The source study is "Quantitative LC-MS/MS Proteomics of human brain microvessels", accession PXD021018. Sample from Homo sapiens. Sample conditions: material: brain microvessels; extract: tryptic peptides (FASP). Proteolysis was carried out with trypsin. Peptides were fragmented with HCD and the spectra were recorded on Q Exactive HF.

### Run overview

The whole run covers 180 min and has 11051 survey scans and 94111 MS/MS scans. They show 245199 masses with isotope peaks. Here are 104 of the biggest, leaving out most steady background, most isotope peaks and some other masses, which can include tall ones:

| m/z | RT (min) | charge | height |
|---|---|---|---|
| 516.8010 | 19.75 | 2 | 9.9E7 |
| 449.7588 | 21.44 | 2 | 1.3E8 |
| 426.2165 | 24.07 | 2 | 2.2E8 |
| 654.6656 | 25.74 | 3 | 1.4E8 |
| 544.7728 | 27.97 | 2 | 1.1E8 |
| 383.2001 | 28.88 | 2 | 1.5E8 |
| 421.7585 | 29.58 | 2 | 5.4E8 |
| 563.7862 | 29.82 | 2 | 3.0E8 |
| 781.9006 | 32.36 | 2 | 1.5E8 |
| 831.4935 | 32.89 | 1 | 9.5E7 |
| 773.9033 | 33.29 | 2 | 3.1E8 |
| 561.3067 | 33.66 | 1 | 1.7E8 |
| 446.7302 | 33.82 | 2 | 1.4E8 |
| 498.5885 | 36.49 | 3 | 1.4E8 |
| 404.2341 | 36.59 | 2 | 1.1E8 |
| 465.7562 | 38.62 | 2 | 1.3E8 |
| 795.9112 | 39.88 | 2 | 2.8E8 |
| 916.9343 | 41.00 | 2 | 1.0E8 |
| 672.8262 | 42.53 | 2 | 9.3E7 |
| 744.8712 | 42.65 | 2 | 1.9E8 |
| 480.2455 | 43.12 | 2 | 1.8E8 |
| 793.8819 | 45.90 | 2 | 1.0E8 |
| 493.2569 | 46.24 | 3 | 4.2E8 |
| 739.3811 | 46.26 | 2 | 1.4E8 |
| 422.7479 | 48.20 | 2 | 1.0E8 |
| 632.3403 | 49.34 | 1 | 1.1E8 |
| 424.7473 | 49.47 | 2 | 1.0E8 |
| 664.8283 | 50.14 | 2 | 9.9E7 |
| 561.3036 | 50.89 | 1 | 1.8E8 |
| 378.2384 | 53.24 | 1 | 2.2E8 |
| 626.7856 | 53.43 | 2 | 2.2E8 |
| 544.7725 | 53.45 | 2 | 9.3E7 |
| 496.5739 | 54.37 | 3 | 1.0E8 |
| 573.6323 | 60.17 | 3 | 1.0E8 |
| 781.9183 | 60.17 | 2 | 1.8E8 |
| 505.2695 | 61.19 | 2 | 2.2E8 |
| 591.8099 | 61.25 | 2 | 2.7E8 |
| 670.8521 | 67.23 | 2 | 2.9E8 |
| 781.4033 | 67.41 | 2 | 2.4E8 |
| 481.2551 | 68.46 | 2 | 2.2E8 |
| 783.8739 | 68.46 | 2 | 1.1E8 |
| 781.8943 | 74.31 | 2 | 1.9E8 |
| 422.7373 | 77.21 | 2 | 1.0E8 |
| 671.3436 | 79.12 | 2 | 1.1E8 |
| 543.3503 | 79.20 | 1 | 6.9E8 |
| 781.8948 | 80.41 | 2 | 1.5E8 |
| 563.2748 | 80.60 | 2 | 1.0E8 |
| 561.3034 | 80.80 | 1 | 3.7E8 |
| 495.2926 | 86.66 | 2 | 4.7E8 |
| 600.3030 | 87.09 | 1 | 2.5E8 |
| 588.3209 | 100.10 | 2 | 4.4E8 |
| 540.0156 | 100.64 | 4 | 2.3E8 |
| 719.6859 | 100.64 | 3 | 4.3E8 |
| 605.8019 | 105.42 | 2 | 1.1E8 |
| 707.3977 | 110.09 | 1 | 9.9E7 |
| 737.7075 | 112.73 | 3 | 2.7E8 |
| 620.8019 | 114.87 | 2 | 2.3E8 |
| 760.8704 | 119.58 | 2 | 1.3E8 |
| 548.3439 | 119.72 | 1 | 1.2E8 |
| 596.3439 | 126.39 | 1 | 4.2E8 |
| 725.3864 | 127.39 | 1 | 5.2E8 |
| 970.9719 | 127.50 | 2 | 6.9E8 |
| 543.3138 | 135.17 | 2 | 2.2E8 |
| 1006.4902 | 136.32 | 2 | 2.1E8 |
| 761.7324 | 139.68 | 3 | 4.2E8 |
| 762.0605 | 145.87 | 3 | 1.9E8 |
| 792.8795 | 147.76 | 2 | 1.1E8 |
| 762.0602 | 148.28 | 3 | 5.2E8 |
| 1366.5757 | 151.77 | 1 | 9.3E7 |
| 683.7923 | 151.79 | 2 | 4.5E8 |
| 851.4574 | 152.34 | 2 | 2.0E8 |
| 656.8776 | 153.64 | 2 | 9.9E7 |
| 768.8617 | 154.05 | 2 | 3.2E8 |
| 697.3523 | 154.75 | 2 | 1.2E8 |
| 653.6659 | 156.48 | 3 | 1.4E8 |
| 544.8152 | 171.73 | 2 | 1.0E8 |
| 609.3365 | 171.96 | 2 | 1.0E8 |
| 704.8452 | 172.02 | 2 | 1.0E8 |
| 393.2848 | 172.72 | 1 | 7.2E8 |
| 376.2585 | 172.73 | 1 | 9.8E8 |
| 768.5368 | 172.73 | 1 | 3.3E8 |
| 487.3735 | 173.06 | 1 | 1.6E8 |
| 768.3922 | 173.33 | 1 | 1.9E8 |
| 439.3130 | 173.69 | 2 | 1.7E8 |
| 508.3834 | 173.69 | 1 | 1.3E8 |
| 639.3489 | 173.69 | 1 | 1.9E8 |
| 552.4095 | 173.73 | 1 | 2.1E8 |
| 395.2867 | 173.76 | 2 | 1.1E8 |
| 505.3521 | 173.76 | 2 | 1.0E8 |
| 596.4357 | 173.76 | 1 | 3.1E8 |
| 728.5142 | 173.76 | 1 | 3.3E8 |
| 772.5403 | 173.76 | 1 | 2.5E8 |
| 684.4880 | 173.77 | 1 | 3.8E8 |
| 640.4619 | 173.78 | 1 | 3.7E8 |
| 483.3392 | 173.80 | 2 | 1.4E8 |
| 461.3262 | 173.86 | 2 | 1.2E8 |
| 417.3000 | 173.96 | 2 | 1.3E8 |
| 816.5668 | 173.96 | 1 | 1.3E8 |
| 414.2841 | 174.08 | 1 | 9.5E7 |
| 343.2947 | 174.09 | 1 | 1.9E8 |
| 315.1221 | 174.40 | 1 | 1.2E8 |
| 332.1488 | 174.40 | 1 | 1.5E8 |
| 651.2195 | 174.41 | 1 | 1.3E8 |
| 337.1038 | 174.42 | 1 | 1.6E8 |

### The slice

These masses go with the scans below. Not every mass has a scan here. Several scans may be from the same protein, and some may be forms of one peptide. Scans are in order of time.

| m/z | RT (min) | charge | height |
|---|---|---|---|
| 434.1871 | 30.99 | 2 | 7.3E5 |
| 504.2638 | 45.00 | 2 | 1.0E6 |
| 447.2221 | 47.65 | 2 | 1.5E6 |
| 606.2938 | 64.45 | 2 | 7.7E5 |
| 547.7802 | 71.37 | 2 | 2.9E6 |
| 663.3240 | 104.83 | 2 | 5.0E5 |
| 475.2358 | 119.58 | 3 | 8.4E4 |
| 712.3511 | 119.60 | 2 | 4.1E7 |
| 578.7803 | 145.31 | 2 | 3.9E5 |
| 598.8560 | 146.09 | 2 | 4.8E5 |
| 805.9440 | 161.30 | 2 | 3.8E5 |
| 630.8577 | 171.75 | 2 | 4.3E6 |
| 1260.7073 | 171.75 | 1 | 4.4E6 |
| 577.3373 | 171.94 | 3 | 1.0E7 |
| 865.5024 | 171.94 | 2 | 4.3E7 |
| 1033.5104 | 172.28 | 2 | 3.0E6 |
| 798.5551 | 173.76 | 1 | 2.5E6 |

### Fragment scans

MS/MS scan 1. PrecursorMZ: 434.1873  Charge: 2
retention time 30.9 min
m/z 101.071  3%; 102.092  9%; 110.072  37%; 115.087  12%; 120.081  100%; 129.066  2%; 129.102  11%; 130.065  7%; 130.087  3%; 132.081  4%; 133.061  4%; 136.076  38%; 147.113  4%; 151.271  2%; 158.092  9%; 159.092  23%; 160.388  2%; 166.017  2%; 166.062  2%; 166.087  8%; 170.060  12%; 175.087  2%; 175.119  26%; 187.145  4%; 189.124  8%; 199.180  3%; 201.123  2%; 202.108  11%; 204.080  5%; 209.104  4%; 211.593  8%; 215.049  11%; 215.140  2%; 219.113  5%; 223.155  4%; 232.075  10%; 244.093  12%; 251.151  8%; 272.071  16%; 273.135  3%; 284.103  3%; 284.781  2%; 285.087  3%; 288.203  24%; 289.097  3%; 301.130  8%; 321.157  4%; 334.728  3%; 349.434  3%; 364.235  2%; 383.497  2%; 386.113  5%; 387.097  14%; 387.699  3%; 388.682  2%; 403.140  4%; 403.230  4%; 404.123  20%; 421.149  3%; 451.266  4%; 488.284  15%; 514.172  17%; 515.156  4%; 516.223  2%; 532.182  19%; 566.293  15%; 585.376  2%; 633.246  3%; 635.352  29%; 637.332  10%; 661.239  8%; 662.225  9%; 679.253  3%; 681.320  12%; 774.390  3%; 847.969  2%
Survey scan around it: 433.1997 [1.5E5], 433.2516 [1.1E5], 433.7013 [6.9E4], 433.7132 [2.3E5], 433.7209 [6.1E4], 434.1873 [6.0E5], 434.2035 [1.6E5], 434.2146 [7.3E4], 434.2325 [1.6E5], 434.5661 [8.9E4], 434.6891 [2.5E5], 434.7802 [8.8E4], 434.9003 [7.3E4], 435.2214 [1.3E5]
Call: QC(cam)DQFVA
Reliability: highly likely
Not ruled out: none close
Fragment ions: {"189.124": "y2", "289.097": "b2", "404.123": "b3", "532.182": "b4", "679.253": "b5", "272.071": "b2-NH3", "386.113": "b3-H2O", "387.097": "b3-NH3", "514.172": "b4-H2O", "515.156": "b4-NH3", "661.239": "b5-H2O", "662.225": "b5-NH3", "101.071": "a1", "120.081": "Imm-F"}

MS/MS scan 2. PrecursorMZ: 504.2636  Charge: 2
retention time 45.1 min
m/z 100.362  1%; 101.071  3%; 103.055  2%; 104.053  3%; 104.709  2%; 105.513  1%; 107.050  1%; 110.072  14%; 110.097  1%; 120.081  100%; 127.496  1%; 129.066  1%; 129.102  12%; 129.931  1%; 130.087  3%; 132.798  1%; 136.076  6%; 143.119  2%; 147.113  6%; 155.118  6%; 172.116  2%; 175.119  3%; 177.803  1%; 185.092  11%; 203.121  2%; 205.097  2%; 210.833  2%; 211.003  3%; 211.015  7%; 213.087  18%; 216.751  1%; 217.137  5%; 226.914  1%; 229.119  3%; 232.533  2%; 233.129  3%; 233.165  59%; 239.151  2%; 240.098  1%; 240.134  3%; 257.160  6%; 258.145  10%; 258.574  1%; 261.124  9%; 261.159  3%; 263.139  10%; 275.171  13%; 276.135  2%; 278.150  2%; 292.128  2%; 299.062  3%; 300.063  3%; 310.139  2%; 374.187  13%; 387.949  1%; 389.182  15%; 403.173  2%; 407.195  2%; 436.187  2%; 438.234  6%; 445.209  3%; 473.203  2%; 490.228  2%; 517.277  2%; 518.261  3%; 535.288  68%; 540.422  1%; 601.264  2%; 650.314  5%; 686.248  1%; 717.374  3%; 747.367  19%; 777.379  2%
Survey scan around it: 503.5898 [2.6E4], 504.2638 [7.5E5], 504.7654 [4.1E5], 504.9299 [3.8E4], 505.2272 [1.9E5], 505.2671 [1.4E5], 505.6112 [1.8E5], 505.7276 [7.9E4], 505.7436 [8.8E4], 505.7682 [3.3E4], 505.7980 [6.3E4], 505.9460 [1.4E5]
Call: FLPDPYQK
Reliability: almost certain
Not ruled out: none close
Fragment ions: {"147.113": "y1", "275.171": "y2", "438.234": "y3", "535.288": "y4", "650.314": "y5", "747.367": "y6", "374.187": "y6^2", "261.159": "b2", "129.102": "y1-H2O", "130.087": "y1-NH3", "257.160": "y2-H2O", "258.145": "y2-NH3", "517.277": "y4-H2O", "518.261": "y4-NH3", "233.165": "a2", "185.092": "internal PD-CO", "213.087": "internal PD", "233.129": "internal PY-CO", "261.124": "internal PY", "292.128": "internal YQ", "310.139": "internal PDP", "389.182": "internal PYQ", "473.203": "internal PDPY", "601.264": "internal PDPYQ", "101.071": "Imm-Q", "120.081": "Imm-F", "136.076": "Imm-Y"}

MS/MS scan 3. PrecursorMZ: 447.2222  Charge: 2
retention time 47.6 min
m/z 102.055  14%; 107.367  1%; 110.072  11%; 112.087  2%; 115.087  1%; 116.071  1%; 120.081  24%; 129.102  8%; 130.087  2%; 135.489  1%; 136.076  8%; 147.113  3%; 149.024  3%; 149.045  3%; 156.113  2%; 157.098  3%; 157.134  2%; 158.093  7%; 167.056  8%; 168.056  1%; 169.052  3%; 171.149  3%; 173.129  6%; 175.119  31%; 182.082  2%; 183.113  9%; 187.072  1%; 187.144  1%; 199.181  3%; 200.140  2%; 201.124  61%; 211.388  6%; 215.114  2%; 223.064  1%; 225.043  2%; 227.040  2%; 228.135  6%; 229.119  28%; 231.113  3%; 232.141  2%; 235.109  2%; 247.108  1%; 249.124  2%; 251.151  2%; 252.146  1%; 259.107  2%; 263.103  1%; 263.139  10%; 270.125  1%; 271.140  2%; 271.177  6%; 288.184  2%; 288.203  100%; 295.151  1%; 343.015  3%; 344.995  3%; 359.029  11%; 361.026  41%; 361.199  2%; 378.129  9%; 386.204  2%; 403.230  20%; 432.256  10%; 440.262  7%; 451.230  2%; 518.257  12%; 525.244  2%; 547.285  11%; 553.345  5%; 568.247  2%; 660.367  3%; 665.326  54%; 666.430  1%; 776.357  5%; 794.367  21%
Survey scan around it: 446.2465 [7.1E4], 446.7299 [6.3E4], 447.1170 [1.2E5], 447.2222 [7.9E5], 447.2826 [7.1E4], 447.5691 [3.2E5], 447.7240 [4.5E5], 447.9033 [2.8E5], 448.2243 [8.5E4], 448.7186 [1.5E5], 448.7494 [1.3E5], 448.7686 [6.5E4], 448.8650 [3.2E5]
Call: VEFDDLR
Reliability: almost certain
Not ruled out: none close
Fragment ions: {"175.119": "y1", "288.203": "y2", "403.230": "y3", "518.257": "y4", "665.326": "y5", "794.367": "y6", "229.119": "b2", "158.093": "y1-NH3", "271.177": "y2-NH3", "386.204": "y3-NH3", "776.357": "y6-H2O", "201.124": "a2", "235.109": "internal FD-CO", "263.103": "internal FD", "378.129": "internal FDD", "102.055": "Imm-E", "112.087": "Imm-R-NH3", "120.081": "Imm-F"}

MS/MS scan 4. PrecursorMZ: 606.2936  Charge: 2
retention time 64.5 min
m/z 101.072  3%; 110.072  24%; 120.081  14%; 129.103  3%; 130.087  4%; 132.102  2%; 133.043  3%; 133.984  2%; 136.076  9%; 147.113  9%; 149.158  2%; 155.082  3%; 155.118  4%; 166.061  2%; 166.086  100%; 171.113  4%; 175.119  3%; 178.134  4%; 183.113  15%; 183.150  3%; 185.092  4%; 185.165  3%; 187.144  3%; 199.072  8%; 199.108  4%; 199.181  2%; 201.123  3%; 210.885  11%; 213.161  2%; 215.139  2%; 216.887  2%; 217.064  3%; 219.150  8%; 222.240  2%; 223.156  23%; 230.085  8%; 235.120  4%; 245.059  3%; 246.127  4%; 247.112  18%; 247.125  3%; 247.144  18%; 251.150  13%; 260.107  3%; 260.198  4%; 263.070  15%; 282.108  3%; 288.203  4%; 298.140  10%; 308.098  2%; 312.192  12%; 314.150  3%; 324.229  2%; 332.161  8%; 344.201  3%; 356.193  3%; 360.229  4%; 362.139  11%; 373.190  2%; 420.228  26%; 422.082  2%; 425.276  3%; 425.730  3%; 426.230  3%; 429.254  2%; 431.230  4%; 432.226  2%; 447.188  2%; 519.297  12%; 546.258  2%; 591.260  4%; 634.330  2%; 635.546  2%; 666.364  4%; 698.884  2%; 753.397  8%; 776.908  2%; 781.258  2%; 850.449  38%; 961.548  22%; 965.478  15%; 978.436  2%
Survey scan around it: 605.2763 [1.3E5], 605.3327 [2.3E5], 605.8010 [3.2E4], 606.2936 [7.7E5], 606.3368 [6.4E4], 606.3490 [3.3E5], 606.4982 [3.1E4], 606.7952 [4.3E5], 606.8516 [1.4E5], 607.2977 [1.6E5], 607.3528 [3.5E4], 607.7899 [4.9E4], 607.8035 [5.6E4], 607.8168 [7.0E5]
Call: VM(ox)DPSFVC(cam)LK
Reliability: almost certain
Not ruled out: none close
Fragment ions: {"147.113": "y1", "260.198": "y2", "420.228": "y3", "519.297": "y4", "666.364": "y5", "753.397": "y6", "850.449": "y7", "425.730": "y7^2", "965.478": "y8", "247.112": "b2", "362.139": "b3", "129.103": "y1-H2O", "130.087": "y1-NH3", "183.113": "b2-CH4SO", "298.140": "b3-CH4SO", "314.150": "internal PSF-H2O", "332.161": "internal PSF", "373.190": "internal VC(cam)L", "431.230": "internal PSFV", "447.188": "internal DPSF", "591.260": "internal PSFVC(cam)", "120.081": "Imm-F", "133.043": "Imm-C(cam)", "426.230": "y7^2+i"}

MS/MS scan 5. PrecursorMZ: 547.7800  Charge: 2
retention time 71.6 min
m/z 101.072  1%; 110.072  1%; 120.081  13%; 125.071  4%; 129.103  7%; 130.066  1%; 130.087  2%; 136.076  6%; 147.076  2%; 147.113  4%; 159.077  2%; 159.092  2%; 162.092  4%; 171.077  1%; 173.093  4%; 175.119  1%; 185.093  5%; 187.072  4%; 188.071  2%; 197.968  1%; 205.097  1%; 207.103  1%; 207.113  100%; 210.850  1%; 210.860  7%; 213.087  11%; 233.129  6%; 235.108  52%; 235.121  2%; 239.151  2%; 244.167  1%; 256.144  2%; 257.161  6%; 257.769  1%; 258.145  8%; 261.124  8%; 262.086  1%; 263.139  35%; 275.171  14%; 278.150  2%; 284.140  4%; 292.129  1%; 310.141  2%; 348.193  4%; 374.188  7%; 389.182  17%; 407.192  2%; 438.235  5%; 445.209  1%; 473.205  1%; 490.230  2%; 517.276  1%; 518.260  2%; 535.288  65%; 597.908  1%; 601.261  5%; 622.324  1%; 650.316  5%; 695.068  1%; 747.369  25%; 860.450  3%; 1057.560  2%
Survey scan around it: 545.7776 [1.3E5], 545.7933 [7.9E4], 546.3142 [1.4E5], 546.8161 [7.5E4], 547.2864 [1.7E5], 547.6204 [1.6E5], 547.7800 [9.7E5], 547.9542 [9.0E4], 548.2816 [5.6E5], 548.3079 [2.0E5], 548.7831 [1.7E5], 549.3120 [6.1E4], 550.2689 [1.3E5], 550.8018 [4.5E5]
Against scan 2, the neutral mass is about 87.03 Da heavier. The peaks in common include that scan's y1, y2, y3, y4, y5, y6 and y6^2. Moved by the same mass: that scan's b2 to 348.193 (b3 here).
Call: SFLPDPYQK
Reliability: almost certain
Not ruled out: none close
Fragment ions: {"147.113": "y1", "275.171": "y2", "438.235": "y3", "535.288": "y4", "650.316": "y5", "747.369": "y6", "374.188": "y6^2", "860.450": "y7", "235.108": "b2", "348.193": "b3", "129.103": "y1-H2O", "130.087": "y1-NH3", "257.161": "y2-H2O", "258.145": "y2-NH3", "517.276": "y4-H2O", "518.260": "y4-NH3", "207.113": "a2", "185.093": "internal PD-CO", "213.087": "internal PD", "233.129": "internal PY-CO", "261.124": "internal PY", "292.129": "internal YQ", "310.141": "internal PDP", "389.182": "internal PYQ", "473.205": "internal PDPY", "601.261": "internal PDPYQ", "101.072": "Imm-Q", "120.081": "Imm-F", "136.076": "Imm-Y"}

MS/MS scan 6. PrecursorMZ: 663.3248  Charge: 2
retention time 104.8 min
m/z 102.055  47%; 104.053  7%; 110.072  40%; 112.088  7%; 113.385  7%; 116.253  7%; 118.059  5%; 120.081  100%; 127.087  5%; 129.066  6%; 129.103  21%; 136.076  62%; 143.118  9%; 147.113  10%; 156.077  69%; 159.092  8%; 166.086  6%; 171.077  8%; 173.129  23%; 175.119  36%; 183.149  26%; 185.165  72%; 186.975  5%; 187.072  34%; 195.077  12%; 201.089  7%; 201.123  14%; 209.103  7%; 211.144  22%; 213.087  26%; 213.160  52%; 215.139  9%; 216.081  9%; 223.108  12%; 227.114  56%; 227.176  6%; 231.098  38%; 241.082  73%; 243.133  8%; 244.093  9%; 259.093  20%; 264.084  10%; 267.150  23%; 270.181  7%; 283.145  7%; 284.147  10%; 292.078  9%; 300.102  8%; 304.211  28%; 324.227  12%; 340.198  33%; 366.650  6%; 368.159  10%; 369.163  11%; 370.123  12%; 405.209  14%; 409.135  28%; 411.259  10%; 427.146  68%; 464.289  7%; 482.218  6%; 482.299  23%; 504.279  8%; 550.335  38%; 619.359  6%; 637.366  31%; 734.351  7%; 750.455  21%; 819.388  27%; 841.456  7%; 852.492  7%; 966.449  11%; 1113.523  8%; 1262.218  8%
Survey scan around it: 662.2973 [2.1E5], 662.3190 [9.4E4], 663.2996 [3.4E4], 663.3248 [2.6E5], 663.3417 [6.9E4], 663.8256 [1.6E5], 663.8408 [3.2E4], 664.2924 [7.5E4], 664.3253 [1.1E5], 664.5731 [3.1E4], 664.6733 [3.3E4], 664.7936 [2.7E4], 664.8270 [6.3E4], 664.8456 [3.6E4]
Call: EEEGMLSPILAH
Reliability: almost certain
Not ruled out: none close
Fragment ions: {"156.077": "y1", "227.114": "y2", "340.198": "y3", "550.335": "y5", "637.366": "y6", "750.455": "y7", "259.093": "b2", "209.103": "y2-H2O", "619.359": "y6-H2O", "241.082": "b2-H2O", "370.123": "b3-H2O", "427.146": "b4-H2O", "102.055": "a1", "231.098": "a2", "324.227": "internal PIL", "411.259": "internal LSPI", "104.053": "Imm-M", "110.072": "Imm-H"}

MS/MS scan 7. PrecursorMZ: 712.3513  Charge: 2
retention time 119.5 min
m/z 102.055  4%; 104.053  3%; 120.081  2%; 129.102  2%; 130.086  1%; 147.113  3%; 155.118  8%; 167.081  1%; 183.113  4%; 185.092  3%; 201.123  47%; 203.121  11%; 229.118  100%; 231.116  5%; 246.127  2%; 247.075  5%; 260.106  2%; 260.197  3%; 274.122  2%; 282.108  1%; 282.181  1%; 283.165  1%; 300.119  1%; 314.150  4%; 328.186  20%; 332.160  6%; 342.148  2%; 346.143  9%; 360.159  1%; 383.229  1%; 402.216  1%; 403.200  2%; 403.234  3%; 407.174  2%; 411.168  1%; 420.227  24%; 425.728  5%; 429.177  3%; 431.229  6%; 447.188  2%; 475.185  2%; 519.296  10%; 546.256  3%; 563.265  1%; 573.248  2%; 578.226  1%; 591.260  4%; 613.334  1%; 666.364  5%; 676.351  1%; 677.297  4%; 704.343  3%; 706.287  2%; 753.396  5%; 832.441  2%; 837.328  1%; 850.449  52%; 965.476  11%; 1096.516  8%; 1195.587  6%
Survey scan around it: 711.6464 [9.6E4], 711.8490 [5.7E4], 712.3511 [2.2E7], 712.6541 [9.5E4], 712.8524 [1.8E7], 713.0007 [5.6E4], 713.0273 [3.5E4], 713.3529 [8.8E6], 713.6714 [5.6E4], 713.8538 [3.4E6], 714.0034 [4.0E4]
Compared with scan 4, the neutral mass is about 212.12 Da heavier. The peaks in common include that scan's y2, y3, y4, y5, y6, y7, y7^2 and y8.
Call: VEVMDPSFVC(cam)LK
Reliability: almost certain
Not ruled out: none close
Fragment ions: {"147.113": "y1", "260.197": "y2", "420.227": "y3", "519.296": "y4", "666.364": "y5", "753.396": "y6", "850.449": "y7", "425.728": "y7^2", "965.476": "y8", "1096.516": "y9", "1195.587": "y10", "229.118": "b2", "328.186": "b3", "129.102": "y1-H2O", "130.086": "y1-NH3", "402.216": "y3-H2O", "403.200": "y3-NH3", "832.441": "y7-H2O", "201.123": "a2", "167.081": "internal PS-H2O", "185.092": "internal PS", "203.121": "internal VM-CO", "231.116": "internal VM", "246.127": "internal C(cam)L-CO", "247.075": "internal MD", "260.106": "internal VC(cam)", "274.122": "internal C(cam)L", "282.108": "internal DPS-H2O", "300.119": "internal DPS", "314.150": "internal PSF-H2O", "332.160": "internal PSF", "342.148": "internal EVM-H2O", "346.143": "internal VMD", "360.159": "internal EVM", "407.174": "internal FVC(cam)", "431.229": "internal PSFV", "447.188": "internal DPSF", "475.185": "internal EVMD", "591.260": "internal PSFVC(cam)", "704.343": "internal PSFVC(cam)L", "102.055": "Imm-E", "104.053": "Imm-M", "120.081": "Imm-F"}

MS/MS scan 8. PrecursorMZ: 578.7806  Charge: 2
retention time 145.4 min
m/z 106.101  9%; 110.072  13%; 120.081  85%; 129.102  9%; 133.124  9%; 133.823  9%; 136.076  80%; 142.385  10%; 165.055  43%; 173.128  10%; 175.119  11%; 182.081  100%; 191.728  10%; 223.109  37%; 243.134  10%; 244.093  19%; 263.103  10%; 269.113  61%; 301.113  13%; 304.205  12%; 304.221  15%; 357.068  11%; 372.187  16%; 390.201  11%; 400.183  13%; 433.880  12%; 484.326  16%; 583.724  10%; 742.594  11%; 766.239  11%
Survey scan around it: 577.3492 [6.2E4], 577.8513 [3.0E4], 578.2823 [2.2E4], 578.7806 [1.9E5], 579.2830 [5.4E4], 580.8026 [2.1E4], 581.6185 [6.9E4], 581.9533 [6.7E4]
Call: NEGVIEFVSY
Reliability: almost certain
Not ruled out: none close
Fragment ions: {"182.081": "y1", "269.113": "y2", "244.093": "b2", "301.113": "b3", "400.183": "b4", "372.187": "a4", "243.134": "internal IE", "390.201": "internal IEF", "120.081": "Imm-F", "136.076": "Imm-Y"}

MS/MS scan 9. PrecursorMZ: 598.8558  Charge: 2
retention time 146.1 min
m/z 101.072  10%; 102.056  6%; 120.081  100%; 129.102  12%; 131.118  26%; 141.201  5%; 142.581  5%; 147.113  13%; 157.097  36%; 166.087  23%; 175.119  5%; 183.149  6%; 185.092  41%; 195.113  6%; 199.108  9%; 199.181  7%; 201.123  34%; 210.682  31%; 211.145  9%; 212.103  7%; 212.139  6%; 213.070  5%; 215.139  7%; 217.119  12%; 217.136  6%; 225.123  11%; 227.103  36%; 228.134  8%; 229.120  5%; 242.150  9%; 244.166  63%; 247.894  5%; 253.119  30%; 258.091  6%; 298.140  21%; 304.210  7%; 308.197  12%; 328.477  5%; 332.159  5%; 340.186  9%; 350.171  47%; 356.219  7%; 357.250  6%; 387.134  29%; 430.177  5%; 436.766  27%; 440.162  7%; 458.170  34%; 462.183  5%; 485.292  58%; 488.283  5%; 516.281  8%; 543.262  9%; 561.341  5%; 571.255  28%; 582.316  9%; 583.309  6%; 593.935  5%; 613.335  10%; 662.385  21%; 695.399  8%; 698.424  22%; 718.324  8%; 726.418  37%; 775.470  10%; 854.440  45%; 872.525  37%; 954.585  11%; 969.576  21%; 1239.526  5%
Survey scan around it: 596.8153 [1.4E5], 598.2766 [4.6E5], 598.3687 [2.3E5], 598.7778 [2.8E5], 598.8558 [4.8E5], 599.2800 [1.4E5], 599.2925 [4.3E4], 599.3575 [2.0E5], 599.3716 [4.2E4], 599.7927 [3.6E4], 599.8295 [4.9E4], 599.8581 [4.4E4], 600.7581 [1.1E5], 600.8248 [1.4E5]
Call: GGLPPLTGFLPK
Reliability: almost certain
Not ruled out: none close
Fragment ions: {"147.113": "y1", "244.166": "y2", "357.250": "y3", "561.341": "y5", "662.385": "y6", "775.470": "y7", "872.525": "y8", "436.766": "y8^2", "969.576": "y9", "485.292": "y9^2", "228.134": "b3", "129.102": "y1-H2O", "308.197": "internal LPP", "516.281": "internal PLTGF", "613.335": "internal PPLTGF", "120.081": "Imm-F"}

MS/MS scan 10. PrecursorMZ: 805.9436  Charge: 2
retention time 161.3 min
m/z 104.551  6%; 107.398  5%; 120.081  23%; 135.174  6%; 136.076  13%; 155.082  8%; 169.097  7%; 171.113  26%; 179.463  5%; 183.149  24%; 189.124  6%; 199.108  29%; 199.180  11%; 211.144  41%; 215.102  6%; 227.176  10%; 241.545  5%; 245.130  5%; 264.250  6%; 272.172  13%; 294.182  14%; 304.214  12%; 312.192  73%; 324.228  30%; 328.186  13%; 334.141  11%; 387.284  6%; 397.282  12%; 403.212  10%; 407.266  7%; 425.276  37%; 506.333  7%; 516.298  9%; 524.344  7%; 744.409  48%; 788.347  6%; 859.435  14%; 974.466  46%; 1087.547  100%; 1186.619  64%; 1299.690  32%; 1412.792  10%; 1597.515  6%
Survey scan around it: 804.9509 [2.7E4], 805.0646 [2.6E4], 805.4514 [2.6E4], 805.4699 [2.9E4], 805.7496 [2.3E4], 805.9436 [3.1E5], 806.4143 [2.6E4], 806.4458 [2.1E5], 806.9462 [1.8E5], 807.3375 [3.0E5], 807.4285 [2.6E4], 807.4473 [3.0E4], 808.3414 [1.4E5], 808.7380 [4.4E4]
Call: TPLLVLDDVELMPR
Reliability: almost certain
Not ruled out: none close
Fragment ions: {"272.172": "y2", "403.212": "y3", "516.298": "y4", "744.409": "y6", "859.435": "y7", "974.466": "y8", "1087.547": "y9", "1186.619": "y10", "1299.690": "y11", "1412.792": "y12", "199.108": "b2", "312.192": "b3", "425.276": "b4", "524.344": "b5", "294.182": "b3-H2O", "407.266": "b4-H2O", "506.333": "b5-H2O", "171.113": "a2", "397.282": "a4", "183.149": "internal PL-CO", "199.180": "internal LL-CO", "211.144": "internal PL", "215.102": "internal DV", "227.176": "internal LL", "245.130": "internal LM", "324.228": "internal PLL", "328.186": "internal VLD"}

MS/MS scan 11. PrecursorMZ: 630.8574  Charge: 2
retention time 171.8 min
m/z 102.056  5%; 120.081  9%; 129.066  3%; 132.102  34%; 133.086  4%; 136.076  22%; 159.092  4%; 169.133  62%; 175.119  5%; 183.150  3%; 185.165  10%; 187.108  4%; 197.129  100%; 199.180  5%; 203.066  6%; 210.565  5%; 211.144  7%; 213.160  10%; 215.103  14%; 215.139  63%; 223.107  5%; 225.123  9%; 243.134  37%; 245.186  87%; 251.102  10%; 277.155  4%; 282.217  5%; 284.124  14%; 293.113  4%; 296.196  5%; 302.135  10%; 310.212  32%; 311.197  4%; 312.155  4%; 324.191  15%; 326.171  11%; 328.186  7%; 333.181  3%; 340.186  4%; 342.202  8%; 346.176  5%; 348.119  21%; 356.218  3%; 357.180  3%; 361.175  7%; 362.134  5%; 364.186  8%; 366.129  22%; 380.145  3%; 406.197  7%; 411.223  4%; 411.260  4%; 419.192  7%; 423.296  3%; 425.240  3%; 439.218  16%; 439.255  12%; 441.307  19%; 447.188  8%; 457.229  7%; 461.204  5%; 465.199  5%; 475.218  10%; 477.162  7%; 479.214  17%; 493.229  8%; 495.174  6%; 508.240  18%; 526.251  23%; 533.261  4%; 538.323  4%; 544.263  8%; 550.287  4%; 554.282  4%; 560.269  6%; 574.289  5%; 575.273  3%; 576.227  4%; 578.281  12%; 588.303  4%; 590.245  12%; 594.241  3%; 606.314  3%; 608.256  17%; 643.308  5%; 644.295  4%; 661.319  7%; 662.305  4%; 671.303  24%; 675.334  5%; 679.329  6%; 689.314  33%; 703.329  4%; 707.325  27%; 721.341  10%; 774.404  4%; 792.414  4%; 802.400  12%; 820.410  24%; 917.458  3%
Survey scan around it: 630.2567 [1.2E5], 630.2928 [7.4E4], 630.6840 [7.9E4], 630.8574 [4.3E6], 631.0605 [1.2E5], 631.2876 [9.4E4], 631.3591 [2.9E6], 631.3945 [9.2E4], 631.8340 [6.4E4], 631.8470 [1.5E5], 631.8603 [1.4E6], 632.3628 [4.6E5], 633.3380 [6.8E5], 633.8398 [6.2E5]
Call: EIVDSYLPVIL
Reliability: almost certain
Not ruled out: none close
Fragment ions: {"132.102": "y1", "245.186": "y2", "441.307": "y4", "243.134": "b2", "342.202": "b3", "457.229": "b4", "544.263": "b5", "707.325": "b6", "820.410": "b7", "917.458": "b8", "423.296": "y4-H2O", "225.123": "b2-H2O", "324.191": "b3-H2O", "439.218": "b4-H2O", "526.251": "b5-H2O", "689.314": "b6-H2O", "802.400": "b7-H2O", "102.056": "a1", "215.139": "a2", "679.329": "a6", "792.414": "a7", "284.124": "internal VDS-H2O", "302.135": "internal VDS", "310.212": "internal LPV", "328.186": "internal IVD", "346.176": "internal SYL-H2O", "348.119": "internal DSY-H2O", "364.186": "internal SYL", "366.129": "internal DSY", "465.199": "internal VDSY", "479.214": "internal DSYL", "136.076": "Imm-Y"}

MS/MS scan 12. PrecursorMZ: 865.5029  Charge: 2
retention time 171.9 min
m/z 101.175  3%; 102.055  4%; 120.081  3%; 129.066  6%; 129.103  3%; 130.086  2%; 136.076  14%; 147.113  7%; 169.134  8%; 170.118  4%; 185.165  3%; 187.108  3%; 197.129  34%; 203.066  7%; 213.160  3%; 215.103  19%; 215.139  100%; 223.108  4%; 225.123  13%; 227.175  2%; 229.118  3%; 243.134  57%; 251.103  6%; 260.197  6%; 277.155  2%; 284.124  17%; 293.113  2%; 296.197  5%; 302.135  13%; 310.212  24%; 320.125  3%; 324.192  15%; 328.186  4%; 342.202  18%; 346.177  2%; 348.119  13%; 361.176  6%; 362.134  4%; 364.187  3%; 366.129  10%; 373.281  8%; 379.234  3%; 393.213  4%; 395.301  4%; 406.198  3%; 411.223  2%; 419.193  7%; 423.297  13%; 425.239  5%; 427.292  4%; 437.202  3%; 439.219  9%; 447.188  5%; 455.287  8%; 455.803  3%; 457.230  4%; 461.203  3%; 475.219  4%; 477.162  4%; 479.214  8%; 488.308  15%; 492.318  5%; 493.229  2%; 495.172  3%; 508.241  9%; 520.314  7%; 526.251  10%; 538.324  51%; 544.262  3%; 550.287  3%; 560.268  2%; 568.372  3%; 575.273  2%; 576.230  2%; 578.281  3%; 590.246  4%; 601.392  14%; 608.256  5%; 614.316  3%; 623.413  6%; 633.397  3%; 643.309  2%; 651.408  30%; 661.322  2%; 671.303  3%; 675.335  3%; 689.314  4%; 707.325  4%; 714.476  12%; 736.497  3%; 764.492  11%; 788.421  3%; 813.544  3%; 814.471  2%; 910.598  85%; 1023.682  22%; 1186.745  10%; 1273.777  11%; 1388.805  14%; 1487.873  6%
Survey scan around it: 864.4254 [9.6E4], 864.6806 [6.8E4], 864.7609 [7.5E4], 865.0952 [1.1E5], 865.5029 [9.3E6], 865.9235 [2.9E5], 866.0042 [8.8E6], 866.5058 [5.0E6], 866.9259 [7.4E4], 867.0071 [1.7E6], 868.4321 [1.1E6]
Against scan 11, the neutral mass is about 469.29 Da heavier. The peaks in common include that scan's b2, b3, b4, b5 and b6. Moved by the same mass: scan 11's y1 to 601.392 (y5 here), y2 to 714.476 (y6 here), y4 to 910.598 (y8 here).
Call: EIVDSYLPVILDIIK
Reliability: almost certain
Not ruled out: none close
Fragment ions: {"147.113": "y1", "260.197": "y2", "373.281": "y3", "488.308": "y4", "601.392": "y5", "714.476": "y6", "813.544": "y7", "910.598": "y8", "455.803": "y8^2", "1023.682": "y9", "1186.745": "y10", "1273.777": "y11", "1388.805": "y12", "1487.873": "y13", "243.134": "b2", "342.202": "b3", "457.230": "b4", "544.262": "b5", "707.325": "b6", "129.103": "y1-H2O", "130.086": "y1-NH3", "225.123": "b2-H2O", "324.192": "b3-H2O", "439.219": "b4-H2O", "526.251": "b5-H2O", "689.314": "b6-H2O", "102.055": "a1", "215.139": "a2", "169.134": "internal PV-CO", "185.165": "internal IV-CO", "187.108": "internal VD-CO", "197.129": "internal PV", "203.066": "internal DS", "213.160": "internal IV", "215.103": "internal VD", "223.108": "internal SY-CO", "227.175": "internal IL", "229.118": "internal LD", "251.103": "internal SY", "277.155": "internal YL", "284.124": "internal VDS-H2O", "302.135": "internal VDS", "310.212": "internal LPV", "328.186": "internal IVD", "346.177": "internal SYL-H2O", "348.119": "internal DSY-H2O", "364.187": "internal SYL", "366.129": "internal DSY", "423.297": "internal LPVI", "455.287": "internal ILDI", "479.214": "internal DSYL", "538.324": "internal PVILD", "651.408": "internal PVILDI", "136.076": "Imm-Y"}

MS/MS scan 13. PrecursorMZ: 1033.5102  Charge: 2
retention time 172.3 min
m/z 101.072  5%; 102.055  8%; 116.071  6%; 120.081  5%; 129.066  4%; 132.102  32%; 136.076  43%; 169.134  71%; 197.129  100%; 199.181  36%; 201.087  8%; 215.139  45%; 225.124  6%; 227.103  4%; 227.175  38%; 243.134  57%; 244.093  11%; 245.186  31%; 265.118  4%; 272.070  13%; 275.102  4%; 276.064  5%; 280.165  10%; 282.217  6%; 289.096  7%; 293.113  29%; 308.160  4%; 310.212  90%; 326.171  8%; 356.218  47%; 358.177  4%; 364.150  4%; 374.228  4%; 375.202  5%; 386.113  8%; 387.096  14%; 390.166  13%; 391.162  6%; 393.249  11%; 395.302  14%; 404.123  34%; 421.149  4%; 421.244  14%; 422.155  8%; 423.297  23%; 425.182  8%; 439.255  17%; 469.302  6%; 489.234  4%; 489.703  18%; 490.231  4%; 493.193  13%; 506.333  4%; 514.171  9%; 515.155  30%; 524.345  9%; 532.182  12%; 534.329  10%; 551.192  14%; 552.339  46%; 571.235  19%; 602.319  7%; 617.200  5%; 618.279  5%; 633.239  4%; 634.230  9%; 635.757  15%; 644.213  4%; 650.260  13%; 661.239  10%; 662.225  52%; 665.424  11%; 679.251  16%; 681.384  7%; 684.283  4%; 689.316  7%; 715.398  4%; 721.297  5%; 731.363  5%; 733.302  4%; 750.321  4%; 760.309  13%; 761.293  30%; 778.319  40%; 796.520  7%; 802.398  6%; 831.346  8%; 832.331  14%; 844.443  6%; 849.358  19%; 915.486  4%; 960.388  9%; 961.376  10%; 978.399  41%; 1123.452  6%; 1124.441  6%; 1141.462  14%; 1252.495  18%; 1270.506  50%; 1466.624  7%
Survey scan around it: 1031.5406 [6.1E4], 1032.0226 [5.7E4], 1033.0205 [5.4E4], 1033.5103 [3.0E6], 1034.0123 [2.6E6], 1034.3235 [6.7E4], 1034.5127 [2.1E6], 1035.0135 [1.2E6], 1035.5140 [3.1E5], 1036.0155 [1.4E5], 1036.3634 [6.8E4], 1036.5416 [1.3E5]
Compared with scan 1, this peptide measures about 1198.65 Da heavier. The peaks in common include scan 1's b2, b3, b4 and b5.
Call: QC(cam)DQFVAEYEPVLIEIL
Reliability: almost certain
Not ruled out: none close
Fragment ions: {"132.102": "y1", "245.186": "y2", "374.228": "y3", "796.520": "y7", "289.096": "b2", "404.123": "b3", "532.182": "b4", "679.251": "b5", "778.319": "b6", "849.358": "b7", "978.399": "b8", "1141.462": "b9", "1270.506": "b10", "1466.624": "b12", "227.175": "y2-H2O", "356.218": "y3-H2O", "469.302": "y4-H2O", "272.070": "b2-NH3", "386.113": "b3-H2O", "387.096": "b3-NH3", "514.171": "b4-H2O", "515.155": "b4-NH3", "661.239": "b5-H2O", "662.225": "b5-NH3", "760.309": "b6-H2O", "761.293": "b6-NH3", "831.346": "b7-H2O", "832.331": "b7-NH3", "960.388": "b8-H2O", "961.376": "b8-NH3", "1123.452": "b9-H2O", "1124.441": "b9-NH3", "1252.495": "b10-H2O", "101.072": "a1", "750.321": "a6", "169.134": "internal PV-CO", "197.129": "internal PV", "201.087": "internal AE", "215.139": "internal IE-CO", "225.124": "internal IE-H2O", "227.103": "internal EP", "243.134": "internal IE", "244.093": "internal DQ", "265.118": "internal EY-CO", "275.102": "internal EY-H2O", "276.064": "internal C(cam)D", "293.113": "internal EY", "308.160": "internal EPV-H2O", "310.212": "internal PVL", "326.171": "internal EPV", "364.150": "internal AEY", "375.202": "internal QFV", "390.166": "internal YEP", "391.162": "internal DQF", "422.155": "internal EYE", "423.297": "internal PVLI", "439.255": "internal EPVL", "489.234": "internal YEPV", "490.231": "internal DQFV", "493.193": "internal AEYE", "551.192": "internal C(cam)DQF", "552.339": "internal PVLIE", "665.424": "internal PVLIEI", "102.055": "Imm-E", "120.081": "Imm-F", "136.076": "Imm-Y"}

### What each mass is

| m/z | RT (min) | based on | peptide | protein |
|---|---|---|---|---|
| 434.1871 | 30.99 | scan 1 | QC(cam)DQFVA | PSAP |
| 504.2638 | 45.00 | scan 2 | FLPDPYQK | PSAP |
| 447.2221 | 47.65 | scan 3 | VEFDDLR | SRSF4 |
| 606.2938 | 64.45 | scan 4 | VM(ox)DPSFVC(cam)LK | PSAP |
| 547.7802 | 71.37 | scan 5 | SFLPDPYQK | PSAP |
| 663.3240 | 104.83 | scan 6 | EEEGMLSPILAH | AP1M1 |
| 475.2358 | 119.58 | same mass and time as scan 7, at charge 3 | VEVMDPSFVC(cam)LK | PSAP |
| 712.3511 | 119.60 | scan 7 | VEVMDPSFVC(cam)LK | PSAP |
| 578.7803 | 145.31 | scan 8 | NEGVIEFVSY | SRSF4 |
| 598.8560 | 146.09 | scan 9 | GGLPPLTGFLPK | MT-ND2 |
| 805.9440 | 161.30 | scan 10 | TPLLVLDDVELMPR | TOR4A |
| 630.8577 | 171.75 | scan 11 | EIVDSYLPVIL | PSAP |
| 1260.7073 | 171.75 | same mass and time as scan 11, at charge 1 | EIVDSYLPVIL | PSAP |
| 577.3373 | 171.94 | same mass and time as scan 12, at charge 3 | EIVDSYLPVILDIIK | PSAP |
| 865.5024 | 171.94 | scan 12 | EIVDSYLPVILDIIK | PSAP |
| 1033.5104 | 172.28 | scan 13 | QC(cam)DQFVAEYEPVLIEIL | PSAP |
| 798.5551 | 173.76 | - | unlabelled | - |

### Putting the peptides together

- Scans 1, 2, 4, 5, 7, 11, 12 and 13: 8 peptides of Prosaposin (PSAP, P07602). These scans cover residues 108-122 and 441-478 of its 524 residues.
- Scans 3 and 8: 2 peptides of Serine/arginine-rich splicing factor 4 (SRSF4, Q08170). These scans cover residues 40-46 and 141-150 of its 494 residues.